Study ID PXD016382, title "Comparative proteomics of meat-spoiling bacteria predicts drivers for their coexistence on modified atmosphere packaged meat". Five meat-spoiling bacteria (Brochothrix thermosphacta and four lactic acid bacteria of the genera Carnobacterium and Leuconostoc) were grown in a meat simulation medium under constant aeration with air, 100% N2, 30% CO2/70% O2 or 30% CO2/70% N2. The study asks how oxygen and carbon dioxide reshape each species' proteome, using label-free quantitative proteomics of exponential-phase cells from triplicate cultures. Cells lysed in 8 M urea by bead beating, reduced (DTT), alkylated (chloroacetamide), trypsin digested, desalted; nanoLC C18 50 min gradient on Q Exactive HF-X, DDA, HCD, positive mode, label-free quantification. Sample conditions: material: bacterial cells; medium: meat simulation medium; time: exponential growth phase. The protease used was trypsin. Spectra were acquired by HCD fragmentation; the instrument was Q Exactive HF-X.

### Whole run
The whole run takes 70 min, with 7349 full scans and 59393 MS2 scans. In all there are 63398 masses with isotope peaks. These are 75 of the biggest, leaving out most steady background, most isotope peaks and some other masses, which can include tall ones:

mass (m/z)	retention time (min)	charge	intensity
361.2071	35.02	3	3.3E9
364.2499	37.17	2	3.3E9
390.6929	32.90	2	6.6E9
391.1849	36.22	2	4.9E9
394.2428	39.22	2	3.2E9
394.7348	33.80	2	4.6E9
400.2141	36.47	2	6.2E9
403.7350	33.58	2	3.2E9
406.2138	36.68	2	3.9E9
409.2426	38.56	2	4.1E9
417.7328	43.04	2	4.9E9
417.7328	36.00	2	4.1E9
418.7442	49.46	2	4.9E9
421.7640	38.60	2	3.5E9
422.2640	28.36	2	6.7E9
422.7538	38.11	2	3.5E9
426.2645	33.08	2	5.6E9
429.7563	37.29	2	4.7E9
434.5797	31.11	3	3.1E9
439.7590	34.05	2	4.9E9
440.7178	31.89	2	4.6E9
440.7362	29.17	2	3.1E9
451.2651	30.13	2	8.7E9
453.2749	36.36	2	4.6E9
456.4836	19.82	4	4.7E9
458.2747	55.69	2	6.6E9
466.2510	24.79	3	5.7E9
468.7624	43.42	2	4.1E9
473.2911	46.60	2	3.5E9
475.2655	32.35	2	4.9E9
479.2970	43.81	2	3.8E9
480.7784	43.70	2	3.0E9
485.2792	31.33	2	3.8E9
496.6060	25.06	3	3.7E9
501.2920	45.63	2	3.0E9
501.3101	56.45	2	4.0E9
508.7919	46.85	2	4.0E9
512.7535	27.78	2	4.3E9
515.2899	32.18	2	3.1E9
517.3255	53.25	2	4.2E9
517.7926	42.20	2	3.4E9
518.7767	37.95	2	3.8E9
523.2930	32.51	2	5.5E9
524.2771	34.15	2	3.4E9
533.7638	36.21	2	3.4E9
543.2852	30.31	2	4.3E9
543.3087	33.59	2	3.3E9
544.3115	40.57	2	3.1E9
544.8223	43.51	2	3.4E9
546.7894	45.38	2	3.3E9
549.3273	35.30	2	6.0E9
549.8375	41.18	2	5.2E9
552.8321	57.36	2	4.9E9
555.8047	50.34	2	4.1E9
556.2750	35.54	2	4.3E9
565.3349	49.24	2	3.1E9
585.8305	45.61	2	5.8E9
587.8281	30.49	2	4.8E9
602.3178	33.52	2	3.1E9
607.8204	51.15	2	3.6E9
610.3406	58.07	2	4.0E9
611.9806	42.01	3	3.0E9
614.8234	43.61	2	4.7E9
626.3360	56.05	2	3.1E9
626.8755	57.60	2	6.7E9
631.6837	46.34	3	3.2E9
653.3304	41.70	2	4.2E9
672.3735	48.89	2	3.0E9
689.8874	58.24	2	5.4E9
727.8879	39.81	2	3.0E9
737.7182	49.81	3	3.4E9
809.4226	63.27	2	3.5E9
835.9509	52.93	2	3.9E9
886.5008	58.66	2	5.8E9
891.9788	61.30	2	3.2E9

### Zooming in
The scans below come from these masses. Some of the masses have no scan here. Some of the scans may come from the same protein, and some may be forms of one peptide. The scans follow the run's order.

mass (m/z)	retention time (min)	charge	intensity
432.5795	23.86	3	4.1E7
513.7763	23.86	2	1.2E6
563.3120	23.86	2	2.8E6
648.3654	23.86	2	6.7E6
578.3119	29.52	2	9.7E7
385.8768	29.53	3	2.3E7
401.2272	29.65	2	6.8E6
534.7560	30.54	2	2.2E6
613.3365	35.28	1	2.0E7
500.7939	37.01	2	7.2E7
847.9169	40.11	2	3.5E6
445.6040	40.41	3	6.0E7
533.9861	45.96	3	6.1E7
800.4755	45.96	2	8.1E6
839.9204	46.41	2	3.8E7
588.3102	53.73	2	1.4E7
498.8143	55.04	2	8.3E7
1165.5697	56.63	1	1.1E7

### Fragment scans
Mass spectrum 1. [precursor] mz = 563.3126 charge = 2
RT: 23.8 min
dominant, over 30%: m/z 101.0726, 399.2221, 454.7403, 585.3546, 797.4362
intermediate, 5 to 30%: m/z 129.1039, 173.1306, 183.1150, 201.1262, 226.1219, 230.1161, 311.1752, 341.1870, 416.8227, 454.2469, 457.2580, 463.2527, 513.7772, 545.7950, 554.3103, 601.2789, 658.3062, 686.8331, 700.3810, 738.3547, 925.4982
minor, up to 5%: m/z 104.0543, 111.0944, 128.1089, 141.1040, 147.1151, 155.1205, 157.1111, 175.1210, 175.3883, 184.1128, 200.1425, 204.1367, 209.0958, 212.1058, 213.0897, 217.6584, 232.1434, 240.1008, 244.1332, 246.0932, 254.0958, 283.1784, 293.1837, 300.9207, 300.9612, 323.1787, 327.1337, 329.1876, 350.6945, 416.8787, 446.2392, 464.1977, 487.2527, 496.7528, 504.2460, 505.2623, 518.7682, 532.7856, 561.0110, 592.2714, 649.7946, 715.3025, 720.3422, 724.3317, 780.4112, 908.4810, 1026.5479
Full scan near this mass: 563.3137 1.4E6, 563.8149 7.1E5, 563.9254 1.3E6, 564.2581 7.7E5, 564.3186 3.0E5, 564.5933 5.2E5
Potential peptides:
- VTQPDKPQGR (99%)
Matched peaks: y7 (797.4362) | y8-NH3²⁺ (454.7403) | y7²⁺ (399.2221) | imm. Q (101.0726) | y5 (585.3546) | y8-H2O²⁺ (454.2469) | b3-H2O (311.1752) | y4 (457.2580) | b2-H2O (183.1150) | y9²⁺ (513.7772) | p-H2O²⁺ (554.3103) | internal-TQ (230.1161) | b2 (201.1262) | a2 (173.1306) | y8 (925.4982) | internal-QP (226.1219) | internal-PDK (341.1870) | y8²⁺ (463.2527) | y6 (700.3810) | internal-DK (244.1332) | internal-TQ-H2O (212.1058) | b3 (329.1876) | internal-PD (213.0897) | y7-NH3 (780.4112) | y1 (175.1210) | y2 (232.1434) | y6²⁺ (350.6945) | y9-NH3²⁺ (505.2623) | y9 (1026.5479) | y1-H2O (157.1111) | y5²⁺ (293.1837)

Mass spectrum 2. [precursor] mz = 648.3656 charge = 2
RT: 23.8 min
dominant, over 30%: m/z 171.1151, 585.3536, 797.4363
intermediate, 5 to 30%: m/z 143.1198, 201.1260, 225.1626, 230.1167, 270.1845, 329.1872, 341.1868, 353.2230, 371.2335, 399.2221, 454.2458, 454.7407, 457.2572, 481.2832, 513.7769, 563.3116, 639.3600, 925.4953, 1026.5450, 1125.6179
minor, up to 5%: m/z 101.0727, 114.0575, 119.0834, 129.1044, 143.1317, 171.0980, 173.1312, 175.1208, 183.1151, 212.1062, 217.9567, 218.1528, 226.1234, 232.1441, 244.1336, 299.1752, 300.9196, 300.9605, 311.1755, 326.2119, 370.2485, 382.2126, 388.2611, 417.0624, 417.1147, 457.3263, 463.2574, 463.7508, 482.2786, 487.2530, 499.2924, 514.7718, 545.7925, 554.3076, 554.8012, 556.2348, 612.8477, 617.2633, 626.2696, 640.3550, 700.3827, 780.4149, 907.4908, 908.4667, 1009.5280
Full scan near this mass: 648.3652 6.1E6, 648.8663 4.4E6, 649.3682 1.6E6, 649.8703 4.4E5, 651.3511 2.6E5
Against scan 1, the neutral mass is about 170.11 Da heavier. The two peak together, so the shorter may have broken off the longer in the ion source. Shared peaks include scan 1's y4, y5, y6, y7, y7²⁺, y8, y9 and y9²⁺. Moved by the same mass: scan 1's b2 to 371.2335 (b4 here), b3 to 499.2924 (b5 here).
Potential peptides:
- AVVTQPDKPQGR (99%)
Matched peaks: y7 (797.4363) | b2 (171.1151) | y5 (585.3536) | b3 (270.1845) | y9 (1026.5450) | y10²⁺ (563.3116) | y9²⁺ (513.7769) | a2 (143.1198) | y4 (457.2572) | b4 (371.2335) | y8 (925.4953) | b4-H2O (353.2230) | y7²⁺ (399.2221) | y8-NH3²⁺ (454.7407) | internal-TQ (230.1167) | internal-VT (201.1260) | y10 (1125.6179) | internal-PDK (341.1868) | b5-H2O (481.2832) | internal-VTQ (329.1872) | y8-H2O²⁺ (454.2458) | p-H2O²⁺ (639.3600) | internal-VTQ-H2O (311.1755) | b5 (499.2924) | y8-NH3 (908.4667) | internal-VT-H2O (183.1151) | y6 (700.3827) | imm. Q (101.0727) | y7-NH3 (780.4149) | y10-NH3²⁺ (554.8012) | y11²⁺ (612.8477) | internal-VT-CO (173.1312) | internal-TQ-H2O (212.1062) | y10-H2O²⁺ (554.3076) | y2 (232.1441) | y8-H2O (907.4908) | y1 (175.1208) | y9-NH3 (1009.5280) | internal-DK (244.1336) | internal-QP (226.1234)

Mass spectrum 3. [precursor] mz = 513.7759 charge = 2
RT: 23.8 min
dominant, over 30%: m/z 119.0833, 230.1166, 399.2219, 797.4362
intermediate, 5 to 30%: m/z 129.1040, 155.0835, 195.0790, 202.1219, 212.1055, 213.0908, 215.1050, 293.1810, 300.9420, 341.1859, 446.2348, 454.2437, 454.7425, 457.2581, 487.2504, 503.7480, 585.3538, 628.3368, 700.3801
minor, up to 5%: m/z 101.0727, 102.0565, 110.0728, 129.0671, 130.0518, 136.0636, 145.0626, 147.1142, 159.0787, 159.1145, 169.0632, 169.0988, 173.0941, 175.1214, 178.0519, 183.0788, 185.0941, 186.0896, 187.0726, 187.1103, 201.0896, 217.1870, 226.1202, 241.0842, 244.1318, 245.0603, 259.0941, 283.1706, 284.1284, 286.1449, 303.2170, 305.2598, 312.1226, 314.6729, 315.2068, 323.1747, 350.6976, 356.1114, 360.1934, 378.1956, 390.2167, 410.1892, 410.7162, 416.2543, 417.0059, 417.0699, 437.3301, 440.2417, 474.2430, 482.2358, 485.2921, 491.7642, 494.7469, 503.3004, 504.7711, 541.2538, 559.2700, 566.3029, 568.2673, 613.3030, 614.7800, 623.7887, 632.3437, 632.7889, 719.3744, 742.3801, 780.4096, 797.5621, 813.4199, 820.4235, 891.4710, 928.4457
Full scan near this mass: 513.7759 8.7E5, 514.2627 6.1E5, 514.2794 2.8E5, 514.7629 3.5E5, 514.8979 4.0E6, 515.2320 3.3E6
Relative to scan 1, this peptide measures about 99.07 Da lighter. The two peak together, so the shorter may have broken off the longer in the ion source. Recurring here: scan 1's y1, y4, y5, y5²⁺, y6, y6²⁺, y7 and y7²⁺. Moved by the same mass: that scan's b3 to 230.1166 (b2 here).
Potential peptides:
- TQPDKPQGR (99%)
Matched peaks: y7 (797.4362) | y7²⁺ (399.2219) | b2 (230.1166) | y5 (585.3538) | y4 (457.2581) | internal-PDK (341.1859) | y8-NH3²⁺ (454.7425) | y5²⁺ (293.1810) | b2-H2O (212.1055) | b2-NH3 (213.0908) | y6 (700.3801) | a2 (202.1219) | y8-H2O²⁺ (454.2437) | internal-QG (186.0896) | y1 (175.1214) | y7-NH3 (780.4096) | y7-H2O²⁺ (390.2167) | internal-DK (244.1318) | p-H2O²⁺ (504.7711) | internal-QP (226.1202) | internal-PDKPQ (566.3029) | imm. Q (101.0727) | y6²⁺ (350.6976)

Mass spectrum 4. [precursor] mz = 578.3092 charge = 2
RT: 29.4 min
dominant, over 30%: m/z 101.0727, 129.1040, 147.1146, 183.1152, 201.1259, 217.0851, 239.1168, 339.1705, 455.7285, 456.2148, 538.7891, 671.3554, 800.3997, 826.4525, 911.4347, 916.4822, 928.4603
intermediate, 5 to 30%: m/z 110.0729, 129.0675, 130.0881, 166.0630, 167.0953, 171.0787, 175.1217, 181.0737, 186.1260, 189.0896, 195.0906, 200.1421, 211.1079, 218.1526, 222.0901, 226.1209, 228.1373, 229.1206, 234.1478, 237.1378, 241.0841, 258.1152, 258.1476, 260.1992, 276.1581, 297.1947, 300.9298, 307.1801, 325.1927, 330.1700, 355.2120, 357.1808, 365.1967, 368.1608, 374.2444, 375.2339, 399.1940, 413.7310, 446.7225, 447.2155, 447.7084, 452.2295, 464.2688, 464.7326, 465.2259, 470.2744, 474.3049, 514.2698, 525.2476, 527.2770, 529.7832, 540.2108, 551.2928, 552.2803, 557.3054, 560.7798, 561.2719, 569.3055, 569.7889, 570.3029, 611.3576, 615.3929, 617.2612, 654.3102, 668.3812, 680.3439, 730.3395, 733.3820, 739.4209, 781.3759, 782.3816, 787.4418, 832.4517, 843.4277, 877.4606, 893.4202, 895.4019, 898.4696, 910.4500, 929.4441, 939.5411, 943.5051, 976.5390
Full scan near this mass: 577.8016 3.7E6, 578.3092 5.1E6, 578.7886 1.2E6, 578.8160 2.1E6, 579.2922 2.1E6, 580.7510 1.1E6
Potential peptides:
- TDLSAGHVVEK (99%)
Matched peaks: b2 (217.0851) | y8 (826.4525) | y1 (147.1146) | y1-H2O (129.1040) | y6 (668.3812) | p-NH3²⁺ (569.7889) | y1-NH3 (130.0881) | y7 (739.4209) | y9²⁺ (470.2744) | imm. H (110.0729) | y9 (939.5411) | a2 (189.0896) | b3 (330.1700) | y2-H2O (258.1476) | y8²⁺ (413.7310) | y3 (375.2339) | y2 (276.1581) | p-H2O²⁺ (569.3055) | b4-H2O (399.1940) | y4 (474.3049) | y5 (611.3576) | internal-AGHV (365.1967)
Probably co-isolated: THEGDLQNLK [z=2] - b2 (239.1168) | y2 (260.1992) | b3 (368.1608) | y3 (374.2444) | b5 (540.2108) | y5 (615.3929) | y7 (787.4418) | b8 (895.4019) | y8 (916.4822)

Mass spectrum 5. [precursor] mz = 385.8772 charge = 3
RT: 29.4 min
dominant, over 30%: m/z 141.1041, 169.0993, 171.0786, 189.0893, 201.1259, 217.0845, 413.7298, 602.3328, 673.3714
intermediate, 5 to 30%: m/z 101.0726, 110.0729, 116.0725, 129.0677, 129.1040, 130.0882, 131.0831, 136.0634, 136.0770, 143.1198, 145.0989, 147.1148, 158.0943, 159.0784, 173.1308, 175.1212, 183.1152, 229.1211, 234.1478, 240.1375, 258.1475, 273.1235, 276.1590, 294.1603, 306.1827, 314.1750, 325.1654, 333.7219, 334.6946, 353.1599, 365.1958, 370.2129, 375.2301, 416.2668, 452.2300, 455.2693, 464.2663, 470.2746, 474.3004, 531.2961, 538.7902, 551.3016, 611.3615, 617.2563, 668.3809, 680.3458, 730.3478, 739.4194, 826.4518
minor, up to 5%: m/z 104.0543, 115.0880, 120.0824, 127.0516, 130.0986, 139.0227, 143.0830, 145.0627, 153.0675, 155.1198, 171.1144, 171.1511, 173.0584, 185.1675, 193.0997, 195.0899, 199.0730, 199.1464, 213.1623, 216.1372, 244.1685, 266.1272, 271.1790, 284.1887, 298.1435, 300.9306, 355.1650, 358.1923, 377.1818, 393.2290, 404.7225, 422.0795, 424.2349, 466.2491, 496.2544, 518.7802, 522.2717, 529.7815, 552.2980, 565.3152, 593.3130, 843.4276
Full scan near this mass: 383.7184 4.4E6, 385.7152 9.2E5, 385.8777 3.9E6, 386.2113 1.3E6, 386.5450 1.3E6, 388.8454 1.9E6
Same neutral mass as scan 4, in a different charge state and at about the same time. Recurring here: that scan's y3, y4, y5, y6, y7, y8, y8²⁺ and y9²⁺.
Potential peptides:
- TDLSAGHVVEK (99%)
Matched peaks: b2 (217.0845) | y8²⁺ (413.7298) | a2 (189.0893) | y8 (826.4518) | y1-H2O (129.1040) | y1 (147.1148) | y6 (668.3809) | y1-NH3 (130.0882) | y7²⁺ (370.2129) | y7 (739.4194) | y6²⁺ (334.6946) | y4 (474.3004) | imm. H (110.0729) | y3 (375.2301) | y9²⁺ (470.2746) | y2-H2O (258.1475) | internal-SAGH (353.1599) | y2 (276.1590) | internal-AGHV (365.1958) | y5²⁺ (306.1827) | internal-GHV (294.1603) | y5 (611.3615) | internal-AGH (266.1272) | internal-GHVV (393.2290) | y8-H2O²⁺ (404.7225) | b2-H2O (199.0730) | y10-H2O²⁺ (518.7802) | b10-H2O²⁺ (496.2544)

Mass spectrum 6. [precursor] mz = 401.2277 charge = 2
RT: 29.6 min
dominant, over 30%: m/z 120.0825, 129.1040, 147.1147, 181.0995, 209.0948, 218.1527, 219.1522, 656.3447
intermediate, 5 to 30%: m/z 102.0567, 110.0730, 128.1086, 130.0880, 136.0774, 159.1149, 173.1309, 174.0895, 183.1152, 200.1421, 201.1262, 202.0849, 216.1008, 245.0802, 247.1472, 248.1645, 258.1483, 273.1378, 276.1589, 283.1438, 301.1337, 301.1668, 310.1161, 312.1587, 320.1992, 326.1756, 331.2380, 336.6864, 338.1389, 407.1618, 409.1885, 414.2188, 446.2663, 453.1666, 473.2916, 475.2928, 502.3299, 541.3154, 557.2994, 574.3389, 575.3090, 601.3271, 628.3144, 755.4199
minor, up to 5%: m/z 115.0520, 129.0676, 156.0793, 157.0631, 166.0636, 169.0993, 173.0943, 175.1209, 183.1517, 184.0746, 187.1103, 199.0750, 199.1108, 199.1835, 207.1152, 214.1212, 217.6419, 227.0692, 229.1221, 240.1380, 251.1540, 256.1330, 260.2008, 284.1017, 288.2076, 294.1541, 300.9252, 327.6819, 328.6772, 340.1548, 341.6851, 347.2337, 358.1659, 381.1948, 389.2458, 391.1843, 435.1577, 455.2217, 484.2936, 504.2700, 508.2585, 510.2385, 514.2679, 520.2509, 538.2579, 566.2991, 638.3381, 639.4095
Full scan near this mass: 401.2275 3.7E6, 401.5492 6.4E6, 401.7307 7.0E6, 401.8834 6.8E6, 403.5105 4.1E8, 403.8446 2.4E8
Potential peptides:
- VTPLDEK (95%)
Matched peaks: y1 (147.1147) | y1-H2O (129.1040) | y1-NH3 (130.0880) | y5 (601.3271) | imm. E (102.0567) | b2 (201.1262) | a2 (173.1309) | y2 (276.1589) | y2-H2O (258.1483) | y5²⁺ (301.1668) | b2-H2O (183.1152) | y3 (391.1843) | y4 (504.2700)

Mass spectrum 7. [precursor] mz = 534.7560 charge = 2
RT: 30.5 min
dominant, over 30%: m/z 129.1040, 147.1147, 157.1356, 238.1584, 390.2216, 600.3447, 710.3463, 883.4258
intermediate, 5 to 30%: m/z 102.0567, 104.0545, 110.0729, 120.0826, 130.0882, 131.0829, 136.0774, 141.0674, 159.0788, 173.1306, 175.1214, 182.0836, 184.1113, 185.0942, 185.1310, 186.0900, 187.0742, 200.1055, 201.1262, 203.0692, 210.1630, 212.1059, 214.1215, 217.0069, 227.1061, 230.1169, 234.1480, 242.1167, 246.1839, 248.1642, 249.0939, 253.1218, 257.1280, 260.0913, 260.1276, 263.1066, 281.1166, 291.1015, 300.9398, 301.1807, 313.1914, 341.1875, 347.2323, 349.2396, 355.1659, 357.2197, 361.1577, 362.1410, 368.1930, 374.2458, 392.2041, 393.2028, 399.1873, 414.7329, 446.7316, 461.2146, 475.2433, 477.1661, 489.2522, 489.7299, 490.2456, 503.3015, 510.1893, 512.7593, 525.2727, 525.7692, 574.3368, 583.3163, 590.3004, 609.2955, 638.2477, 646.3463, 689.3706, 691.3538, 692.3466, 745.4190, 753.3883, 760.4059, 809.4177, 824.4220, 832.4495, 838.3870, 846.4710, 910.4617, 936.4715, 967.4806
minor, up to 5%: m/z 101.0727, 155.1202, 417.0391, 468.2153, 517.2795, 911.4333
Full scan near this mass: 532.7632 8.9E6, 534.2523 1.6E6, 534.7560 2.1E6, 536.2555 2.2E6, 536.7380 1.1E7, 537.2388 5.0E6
Potential peptides: not identified

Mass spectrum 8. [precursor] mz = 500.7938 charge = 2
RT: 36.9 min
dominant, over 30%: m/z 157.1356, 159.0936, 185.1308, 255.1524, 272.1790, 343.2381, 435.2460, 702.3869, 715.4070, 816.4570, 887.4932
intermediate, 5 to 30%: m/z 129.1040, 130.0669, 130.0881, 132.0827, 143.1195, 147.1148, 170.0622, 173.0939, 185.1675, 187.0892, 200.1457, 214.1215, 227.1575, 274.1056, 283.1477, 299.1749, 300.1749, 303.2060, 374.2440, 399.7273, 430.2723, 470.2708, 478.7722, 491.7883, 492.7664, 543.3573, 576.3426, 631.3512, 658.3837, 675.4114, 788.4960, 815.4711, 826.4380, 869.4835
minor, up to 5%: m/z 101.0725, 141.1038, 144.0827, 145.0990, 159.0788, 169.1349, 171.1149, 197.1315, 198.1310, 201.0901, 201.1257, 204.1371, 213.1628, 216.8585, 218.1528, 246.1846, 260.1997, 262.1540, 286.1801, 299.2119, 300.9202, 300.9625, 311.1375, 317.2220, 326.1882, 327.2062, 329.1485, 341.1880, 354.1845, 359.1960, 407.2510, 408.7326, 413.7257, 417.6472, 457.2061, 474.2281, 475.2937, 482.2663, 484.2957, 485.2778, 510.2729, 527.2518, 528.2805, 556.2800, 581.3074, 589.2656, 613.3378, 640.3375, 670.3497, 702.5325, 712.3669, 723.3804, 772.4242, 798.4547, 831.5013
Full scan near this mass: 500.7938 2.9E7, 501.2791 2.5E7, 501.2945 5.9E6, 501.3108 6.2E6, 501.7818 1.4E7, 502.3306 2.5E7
Potential peptides:
- IATGDISPVK (99%)
Matched peaks: y8 (816.4570) | y5²⁺ (272.1790) | a2 (157.1356) | b2 (185.1308) | y9 (887.4932) | y3 (343.2381) | y9-H2O²⁺ (435.2460) | y7 (715.4070) | y1 (147.1148) | y4 (430.2723) | y5 (543.3573) | y9-H2O (869.4835) | y1-H2O (129.1040) | p-H2O²⁺ (491.7883) | y6 (658.3837) | y1-NH3 (130.0881) | internal-AT (173.0939) | y8-H2O²⁺ (399.7273) | internal-TGD (274.1056) | internal-PV (197.1315) | y8²⁺ (408.7326) | b3 (286.1801) | internal-TG (159.0788) | y2 (246.1846) | internal-AT-CO (145.0990) | b7-H2O (640.3375) | internal-PV-CO (169.1349) | internal-IS (201.1257)
Probably co-isolated: WIAEQAGVK [z=2] - b2 (300.1749) | y3 (303.2060) | y4 (374.2440) | y6 (631.3512) | y7 (702.3869) | y8 (815.4711)

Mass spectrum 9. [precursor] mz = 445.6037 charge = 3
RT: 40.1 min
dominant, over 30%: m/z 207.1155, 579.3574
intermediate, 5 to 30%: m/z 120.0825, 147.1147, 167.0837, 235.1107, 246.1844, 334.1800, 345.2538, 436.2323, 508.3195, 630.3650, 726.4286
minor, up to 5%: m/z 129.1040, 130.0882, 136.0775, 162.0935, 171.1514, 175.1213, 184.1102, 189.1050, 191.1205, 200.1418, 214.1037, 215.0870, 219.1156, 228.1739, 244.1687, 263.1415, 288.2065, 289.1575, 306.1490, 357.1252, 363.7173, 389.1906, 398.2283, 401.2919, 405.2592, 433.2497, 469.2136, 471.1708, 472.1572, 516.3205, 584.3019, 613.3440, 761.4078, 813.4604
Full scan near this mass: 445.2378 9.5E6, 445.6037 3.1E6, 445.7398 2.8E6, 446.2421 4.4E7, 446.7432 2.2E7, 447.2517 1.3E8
Potential peptides:
- IAAVNTHASLLPK (60%)
Matched peaks: y1 (147.1147) | y1-H2O (129.1040) | y1-NH3 (130.0882) | a3 (228.1739) | y2 (244.1687) | b8-NH3 (761.4078)

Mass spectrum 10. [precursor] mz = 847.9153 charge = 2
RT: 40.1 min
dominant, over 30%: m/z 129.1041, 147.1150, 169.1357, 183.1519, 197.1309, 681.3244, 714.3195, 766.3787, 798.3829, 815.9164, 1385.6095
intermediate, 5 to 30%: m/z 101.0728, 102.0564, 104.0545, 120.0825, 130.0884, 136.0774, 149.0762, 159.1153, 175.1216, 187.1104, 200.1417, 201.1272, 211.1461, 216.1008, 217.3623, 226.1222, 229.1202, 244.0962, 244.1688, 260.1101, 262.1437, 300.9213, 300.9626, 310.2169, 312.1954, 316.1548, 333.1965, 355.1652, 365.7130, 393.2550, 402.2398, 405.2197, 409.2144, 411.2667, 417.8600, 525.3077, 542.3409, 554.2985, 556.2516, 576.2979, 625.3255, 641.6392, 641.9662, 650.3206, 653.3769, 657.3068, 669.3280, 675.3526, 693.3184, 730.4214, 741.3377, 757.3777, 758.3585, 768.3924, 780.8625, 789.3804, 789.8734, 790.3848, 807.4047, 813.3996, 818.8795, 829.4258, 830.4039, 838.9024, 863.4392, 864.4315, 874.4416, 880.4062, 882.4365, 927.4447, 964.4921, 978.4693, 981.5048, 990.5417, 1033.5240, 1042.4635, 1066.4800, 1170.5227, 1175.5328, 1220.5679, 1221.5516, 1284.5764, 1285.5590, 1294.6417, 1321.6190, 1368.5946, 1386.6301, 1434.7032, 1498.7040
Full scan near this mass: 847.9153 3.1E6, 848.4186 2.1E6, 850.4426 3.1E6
Potential peptides:
- VPITNQDNVGTM[+15.9949]FDK (99%)
Matched peaks: y14²⁺ (798.3829) | b2 (197.1309) | p-CH4SO²⁺ (815.9164) | y1-H2O (129.1041) | y6 (714.3195) | y12 (1385.6095) | a2 (169.1357) | y14-CH4SO²⁺ (766.3787) | y1 (147.1150) | internal-PI-CO (183.1519) | y11 (1284.5764) | y3 (409.2144) | y9 (1042.4635) | y2 (262.1437) | y8 (927.4447) | b3 (310.2169) | internal-PI (211.1461) | p-H2O²⁺ (838.9024) | internal-PIT (312.1954) | imm. F (120.0825) | imm. M (104.0545) | y12-CH4SO (1321.6190) | y14-NH3²⁺ (789.8734) | y13 (1498.7040) | b4 (411.2667) | y11-CH4SO (1220.5679) | b8 (882.4365) | y7 (813.3996) | y10 (1170.5227) | b5 (525.3077) | y4 (556.2516) | y14-H2O²⁺ (789.3804) | b7 (768.3924) | y6-CH4SO (650.3206) | y5 (657.3068) | y13-CH4SO (1434.7032) | y1-NH3 (130.0884) | imm. Q (101.0728) | b9 (981.5048) | y9-CH4SO (978.4693) | b4-H2O (393.2550) | internal-PITNQ (554.2985) | y12-NH3 (1368.5946) | b9-NH3 (964.4921) | b6 (653.3769) | internal-QD (244.0962) | y13-NH3²⁺ (741.3377) | internal-PITNQD (669.3280) | internal-TN (216.1008) | y12²⁺ (693.3184) | b8-H2O (864.4315) | y8-CH4SO (863.4392)

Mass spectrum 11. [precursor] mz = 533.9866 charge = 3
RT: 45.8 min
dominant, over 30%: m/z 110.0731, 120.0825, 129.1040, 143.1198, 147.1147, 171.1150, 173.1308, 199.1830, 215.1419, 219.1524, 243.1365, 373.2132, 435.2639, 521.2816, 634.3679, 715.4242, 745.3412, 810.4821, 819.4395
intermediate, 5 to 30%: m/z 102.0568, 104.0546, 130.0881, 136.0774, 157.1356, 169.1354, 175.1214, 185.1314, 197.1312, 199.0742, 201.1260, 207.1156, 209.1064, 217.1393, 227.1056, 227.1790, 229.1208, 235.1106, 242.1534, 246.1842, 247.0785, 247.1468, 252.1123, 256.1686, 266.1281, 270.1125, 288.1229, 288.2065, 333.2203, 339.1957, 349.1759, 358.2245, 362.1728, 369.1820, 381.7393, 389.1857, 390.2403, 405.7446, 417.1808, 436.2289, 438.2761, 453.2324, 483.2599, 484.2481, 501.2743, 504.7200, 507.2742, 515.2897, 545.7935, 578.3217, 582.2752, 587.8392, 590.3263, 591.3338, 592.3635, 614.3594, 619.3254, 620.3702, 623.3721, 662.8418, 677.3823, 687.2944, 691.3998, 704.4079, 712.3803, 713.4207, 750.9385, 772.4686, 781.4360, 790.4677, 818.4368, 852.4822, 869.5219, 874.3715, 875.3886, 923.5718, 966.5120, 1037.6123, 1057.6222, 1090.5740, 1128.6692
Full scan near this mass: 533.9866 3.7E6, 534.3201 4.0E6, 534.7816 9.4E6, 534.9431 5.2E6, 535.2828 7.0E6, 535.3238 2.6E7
Potential peptides:
- VAALAHNLPVLQPEK (99%)
Matched peaks: y3 (373.2132) | a2 (143.1198) | b2 (171.1150) | b9-H2O²⁺ (435.2639) | y7 (810.4821) | y1 (147.1147) | y13²⁺ (715.4242) | imm. H (110.0731) | y1-H2O (129.1040) | y14²⁺ (750.9385) | y1-NH3 (130.0881) | y10²⁺ (587.8392) | b3 (242.1534) | y5 (614.3594) | y9 (1037.6123) | y4-NH3 (484.2481) | internal-PVLQ (438.2761) | b7 (677.3823) | b8 (790.4677) | y7²⁺ (405.7446) | imm. E (102.0568) | y8 (923.5718) | y4-H2O (483.2599) | y4 (501.2743) | internal-AAL (256.1686) | b7²⁺ (339.1957)
Probably co-isolated: ESAFLMSGVK [z=2] - y2 (246.1842) | b3 (288.1229) | y4 (390.2403) | y5 (521.2816) | y6 (634.3679) | y7 (781.4360) | y8 (852.4822)

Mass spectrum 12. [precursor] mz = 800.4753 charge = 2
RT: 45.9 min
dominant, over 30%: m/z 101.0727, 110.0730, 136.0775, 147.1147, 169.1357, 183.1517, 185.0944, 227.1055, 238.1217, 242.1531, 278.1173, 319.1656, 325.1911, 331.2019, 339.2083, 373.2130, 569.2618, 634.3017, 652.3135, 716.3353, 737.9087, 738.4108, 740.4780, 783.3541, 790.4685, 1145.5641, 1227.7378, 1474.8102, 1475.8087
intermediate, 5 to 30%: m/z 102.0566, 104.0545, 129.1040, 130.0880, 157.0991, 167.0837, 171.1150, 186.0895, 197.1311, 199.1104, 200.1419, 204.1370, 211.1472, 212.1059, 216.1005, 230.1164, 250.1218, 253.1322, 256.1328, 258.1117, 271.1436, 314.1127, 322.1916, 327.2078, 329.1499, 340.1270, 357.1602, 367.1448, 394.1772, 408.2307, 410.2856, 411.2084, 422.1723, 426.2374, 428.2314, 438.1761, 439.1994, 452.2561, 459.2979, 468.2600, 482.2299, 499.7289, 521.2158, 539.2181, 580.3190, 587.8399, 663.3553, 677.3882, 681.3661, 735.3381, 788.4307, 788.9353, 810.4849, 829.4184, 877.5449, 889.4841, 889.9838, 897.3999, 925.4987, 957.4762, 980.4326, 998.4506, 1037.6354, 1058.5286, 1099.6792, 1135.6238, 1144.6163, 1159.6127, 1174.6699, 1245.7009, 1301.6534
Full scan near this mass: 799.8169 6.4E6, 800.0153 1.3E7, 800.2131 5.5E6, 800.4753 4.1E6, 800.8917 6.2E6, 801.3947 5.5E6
The same neutral mass as scan 11, in a different charge state and at about the same time. The peaks in common include scan 11's b2, b3, b7, b8, y1, y3, y7 and y10²⁺.
Potential peptides:
- VAALAHNLPVLQPEK (90%)
Matched peaks: y3 (373.2130) | imm. Q (101.0727) | b3 (242.1531) | b8 (790.4685) | imm. H (110.0730) | y1 (147.1147) | b12 (1227.7378) | y1-H2O (129.1040) | y7 (810.4849) | y10 (1174.6699) | b2 (171.1150) | b7 (677.3882) | y11 (1245.7009) | imm. E (102.0566) | b11 (1099.6792) | y1-NH3 (130.0880) | y10²⁺ (587.8399)

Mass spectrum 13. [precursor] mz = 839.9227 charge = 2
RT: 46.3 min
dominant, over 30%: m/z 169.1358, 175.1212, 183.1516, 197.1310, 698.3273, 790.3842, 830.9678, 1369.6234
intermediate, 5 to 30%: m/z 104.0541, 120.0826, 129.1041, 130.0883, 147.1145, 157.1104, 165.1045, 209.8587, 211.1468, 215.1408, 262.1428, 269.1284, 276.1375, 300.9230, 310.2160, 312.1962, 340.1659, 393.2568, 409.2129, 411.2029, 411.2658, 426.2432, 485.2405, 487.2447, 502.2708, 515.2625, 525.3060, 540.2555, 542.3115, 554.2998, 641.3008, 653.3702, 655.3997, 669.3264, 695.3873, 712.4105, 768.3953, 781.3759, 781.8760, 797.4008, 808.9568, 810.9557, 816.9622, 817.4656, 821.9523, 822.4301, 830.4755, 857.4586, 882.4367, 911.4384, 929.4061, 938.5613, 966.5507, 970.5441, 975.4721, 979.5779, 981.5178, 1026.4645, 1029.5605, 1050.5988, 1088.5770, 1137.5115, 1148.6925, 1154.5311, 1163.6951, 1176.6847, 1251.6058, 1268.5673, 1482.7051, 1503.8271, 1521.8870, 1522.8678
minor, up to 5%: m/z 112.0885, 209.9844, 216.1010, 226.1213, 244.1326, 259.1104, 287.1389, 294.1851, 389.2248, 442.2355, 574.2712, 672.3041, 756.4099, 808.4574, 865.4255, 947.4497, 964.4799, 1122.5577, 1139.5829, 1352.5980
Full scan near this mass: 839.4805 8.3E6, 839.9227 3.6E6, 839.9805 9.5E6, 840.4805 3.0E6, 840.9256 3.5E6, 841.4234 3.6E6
Compared with scan 10, this peptide measures about 15.99 Da lighter. The peaks in common include scan 10's b5, b6, b7, b8, b9, y1, y2 and y3. Moved by the same mass: that scan's y4 to 540.2555, y6 to 698.3273, y7 to 797.4008, y8 to 911.4384, y9 to 1026.4645.
Potential peptides:
- VPITNQDNVGTMFDK (99%)
Matched peaks: y14²⁺ (790.3842) | b2 (197.1310) | y12 (1369.6234) | y6 (698.3273) | internal-PI-CO (183.1516) | a2 (169.1358) | y3 (409.2129) | y2 (262.1428) | y11 (1268.5673) | imm. F (120.0826) | internal-PI (211.1468) | y1 (147.1145) | y9 (1026.4645) | b3 (310.2160) | y13 (1482.7051) | y4 (540.2555) | internal-PIT (312.1962) | y10 (1154.5311) | y14-NH3²⁺ (781.8760) | y8 (911.4384) | y1-H2O (129.1041) | b4 (411.2658) | y14-H2O²⁺ (781.3759) | y1-NH3 (130.0883) | y7 (797.4008) | b8 (882.4367) | internal-IT (215.1408) | y10-NH3 (1137.5115) | y5 (641.3008) | b5 (525.3060) | internal-PITN (426.2432) | b7 (768.3953) | internal-PITNQ (554.2998) | b9 (981.5178) | imm. M (104.0541) | b6 (653.3702) | internal-PITNQD (669.3264) | b4-H2O (393.2568) | y12-NH3 (1352.5980) | y2-H2O (244.1326) | internal-PIT-H2O (294.1851) | b9-NH3 (964.4799) | internal-TN (216.1010) | b11 (1139.5829) | b11-NH3 (1122.5577)
Probably co-isolated: RTGAEIAGPIPLPTER [z=2] - y1 (175.1212) | y4 (502.2708) | b5 (515.2625) | y6 (712.4105) | b8 (756.4099) | b10 (966.5507) | y11 (1163.6951) | b12 (1176.6847) | b15 (1503.8271)

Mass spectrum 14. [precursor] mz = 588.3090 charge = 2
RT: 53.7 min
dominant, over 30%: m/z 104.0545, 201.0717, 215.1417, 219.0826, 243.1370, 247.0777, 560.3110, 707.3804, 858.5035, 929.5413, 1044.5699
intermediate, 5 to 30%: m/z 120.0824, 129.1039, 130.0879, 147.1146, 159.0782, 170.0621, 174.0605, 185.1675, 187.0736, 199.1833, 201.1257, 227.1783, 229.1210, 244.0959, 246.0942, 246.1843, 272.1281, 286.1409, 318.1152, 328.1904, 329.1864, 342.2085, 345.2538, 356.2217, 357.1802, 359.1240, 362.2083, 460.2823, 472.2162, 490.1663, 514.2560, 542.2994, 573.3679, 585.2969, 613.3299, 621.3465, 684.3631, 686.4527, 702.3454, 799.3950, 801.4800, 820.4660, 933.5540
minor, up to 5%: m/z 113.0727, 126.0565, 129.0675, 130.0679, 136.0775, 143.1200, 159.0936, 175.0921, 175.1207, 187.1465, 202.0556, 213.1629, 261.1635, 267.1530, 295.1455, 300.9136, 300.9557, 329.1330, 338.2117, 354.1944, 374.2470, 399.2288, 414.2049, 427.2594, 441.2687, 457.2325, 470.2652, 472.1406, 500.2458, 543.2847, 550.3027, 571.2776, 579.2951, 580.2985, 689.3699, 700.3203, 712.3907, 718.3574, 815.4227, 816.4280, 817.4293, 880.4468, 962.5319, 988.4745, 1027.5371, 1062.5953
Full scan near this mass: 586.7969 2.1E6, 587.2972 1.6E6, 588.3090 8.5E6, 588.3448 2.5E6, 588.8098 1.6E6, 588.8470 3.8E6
Potential peptides:
- MDAGDIIDVVK (99%)
Matched peaks: b2 (247.0777) | imm. M (104.0545) | y9 (929.5413) | y10 (1044.5699) | a2 (219.0826) | y8 (858.5035) | y5 (573.3679) | y6 (686.4527) | y4 (460.2823) | b3 (318.1152) | y1 (147.1146) | y7 (801.4800) | y3 (345.2538) | y2 (246.1843) | internal-DAG (244.0959) | y1-H2O (129.1039) | internal-II-CO (199.1833) | internal-IDV (328.1904) | internal-DAGD (359.1240) | internal-DI-CO (201.1257) | internal-II (227.1783) | y1-NH3 (130.0879) | internal-GDI (286.1409) | internal-DI (229.1210) | internal-DA-CO (159.0782) | internal-AGDI (357.1802) | internal-DII (342.2085) | internal-DA (187.0736) | b5 (490.1663) | internal-DIID (457.2325) | internal-AG (129.0675) | internal-IDVV (427.2594) | internal-GDII (399.2288) | y10-NH3 (1027.5371)

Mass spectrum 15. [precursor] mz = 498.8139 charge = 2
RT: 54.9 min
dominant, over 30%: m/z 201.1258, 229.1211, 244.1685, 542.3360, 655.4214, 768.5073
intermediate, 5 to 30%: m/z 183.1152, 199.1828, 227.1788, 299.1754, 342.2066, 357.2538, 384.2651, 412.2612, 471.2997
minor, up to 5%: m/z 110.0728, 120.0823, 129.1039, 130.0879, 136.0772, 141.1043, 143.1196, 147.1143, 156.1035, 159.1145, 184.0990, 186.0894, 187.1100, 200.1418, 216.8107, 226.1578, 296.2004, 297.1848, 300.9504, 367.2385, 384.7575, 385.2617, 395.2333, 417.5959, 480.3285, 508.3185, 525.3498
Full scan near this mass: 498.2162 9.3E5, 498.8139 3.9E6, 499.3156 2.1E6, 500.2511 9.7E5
Potential peptides:
- DLLLANLPK (99%)
Matched peaks: a2 (201.1258) | b2 (229.1211) | y6 (655.4214) | y2 (244.1685) | y5 (542.3360) | y7 (768.5073) | b3 (342.2066) | internal-LAN (299.1754) | internal-LL-CO (199.1828) | internal-LLAN (412.2612) | y3 (357.2538) | y4 (471.2997) | internal-LL (227.1788) | y2-H2O (226.1578) | y1-H2O (129.1039) | y1 (147.1143) | internal-AN (186.0894) | b5-H2O (508.3185) | y1-NH3 (130.0879) | y7²⁺ (384.7575)

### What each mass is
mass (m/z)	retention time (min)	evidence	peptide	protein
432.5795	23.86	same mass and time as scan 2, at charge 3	AVVTQPDKPQGR	fmt
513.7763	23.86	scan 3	TQPDKPQGR	fmt
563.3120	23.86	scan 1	VTQPDKPQGR	fmt
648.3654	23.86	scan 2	AVVTQPDKPQGR	fmt
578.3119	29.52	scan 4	TDLSAGHVVEK	fmt
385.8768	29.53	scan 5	TDLSAGHVVEK	fmt
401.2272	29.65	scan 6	VTPLDEK	fmt
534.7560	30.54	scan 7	unknown	-
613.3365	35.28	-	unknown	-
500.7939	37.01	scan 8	IATGDISPVK	fmt
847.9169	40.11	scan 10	VPITNQDNVGTM[+15.9949]FDK	fmt
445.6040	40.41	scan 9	IAAVNTHASLLPK (uncertain)	fmt, if the peptide is right
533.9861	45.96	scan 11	VAALAHNLPVLQPEK	fmt
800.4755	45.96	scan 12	VAALAHNLPVLQPEK	fmt
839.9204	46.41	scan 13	VPITNQDNVGTMFDK	fmt
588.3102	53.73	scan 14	MDAGDIIDVVK	fmt
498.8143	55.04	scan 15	DLLLANLPK	fmt
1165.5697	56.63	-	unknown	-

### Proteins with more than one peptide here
- Scans 1, 2, 3, 4, 5, 6, 8, 10, 11, 12, 13, 14 and 15: 10 peptides of Methionyl-tRNA formyltransferase (fmt, A0ABM9UYT0). These scans cover residues 31-42, 53-67, 145-170, 177-195 and 251-268 of its 322 residues. Scan 9 may belong here too.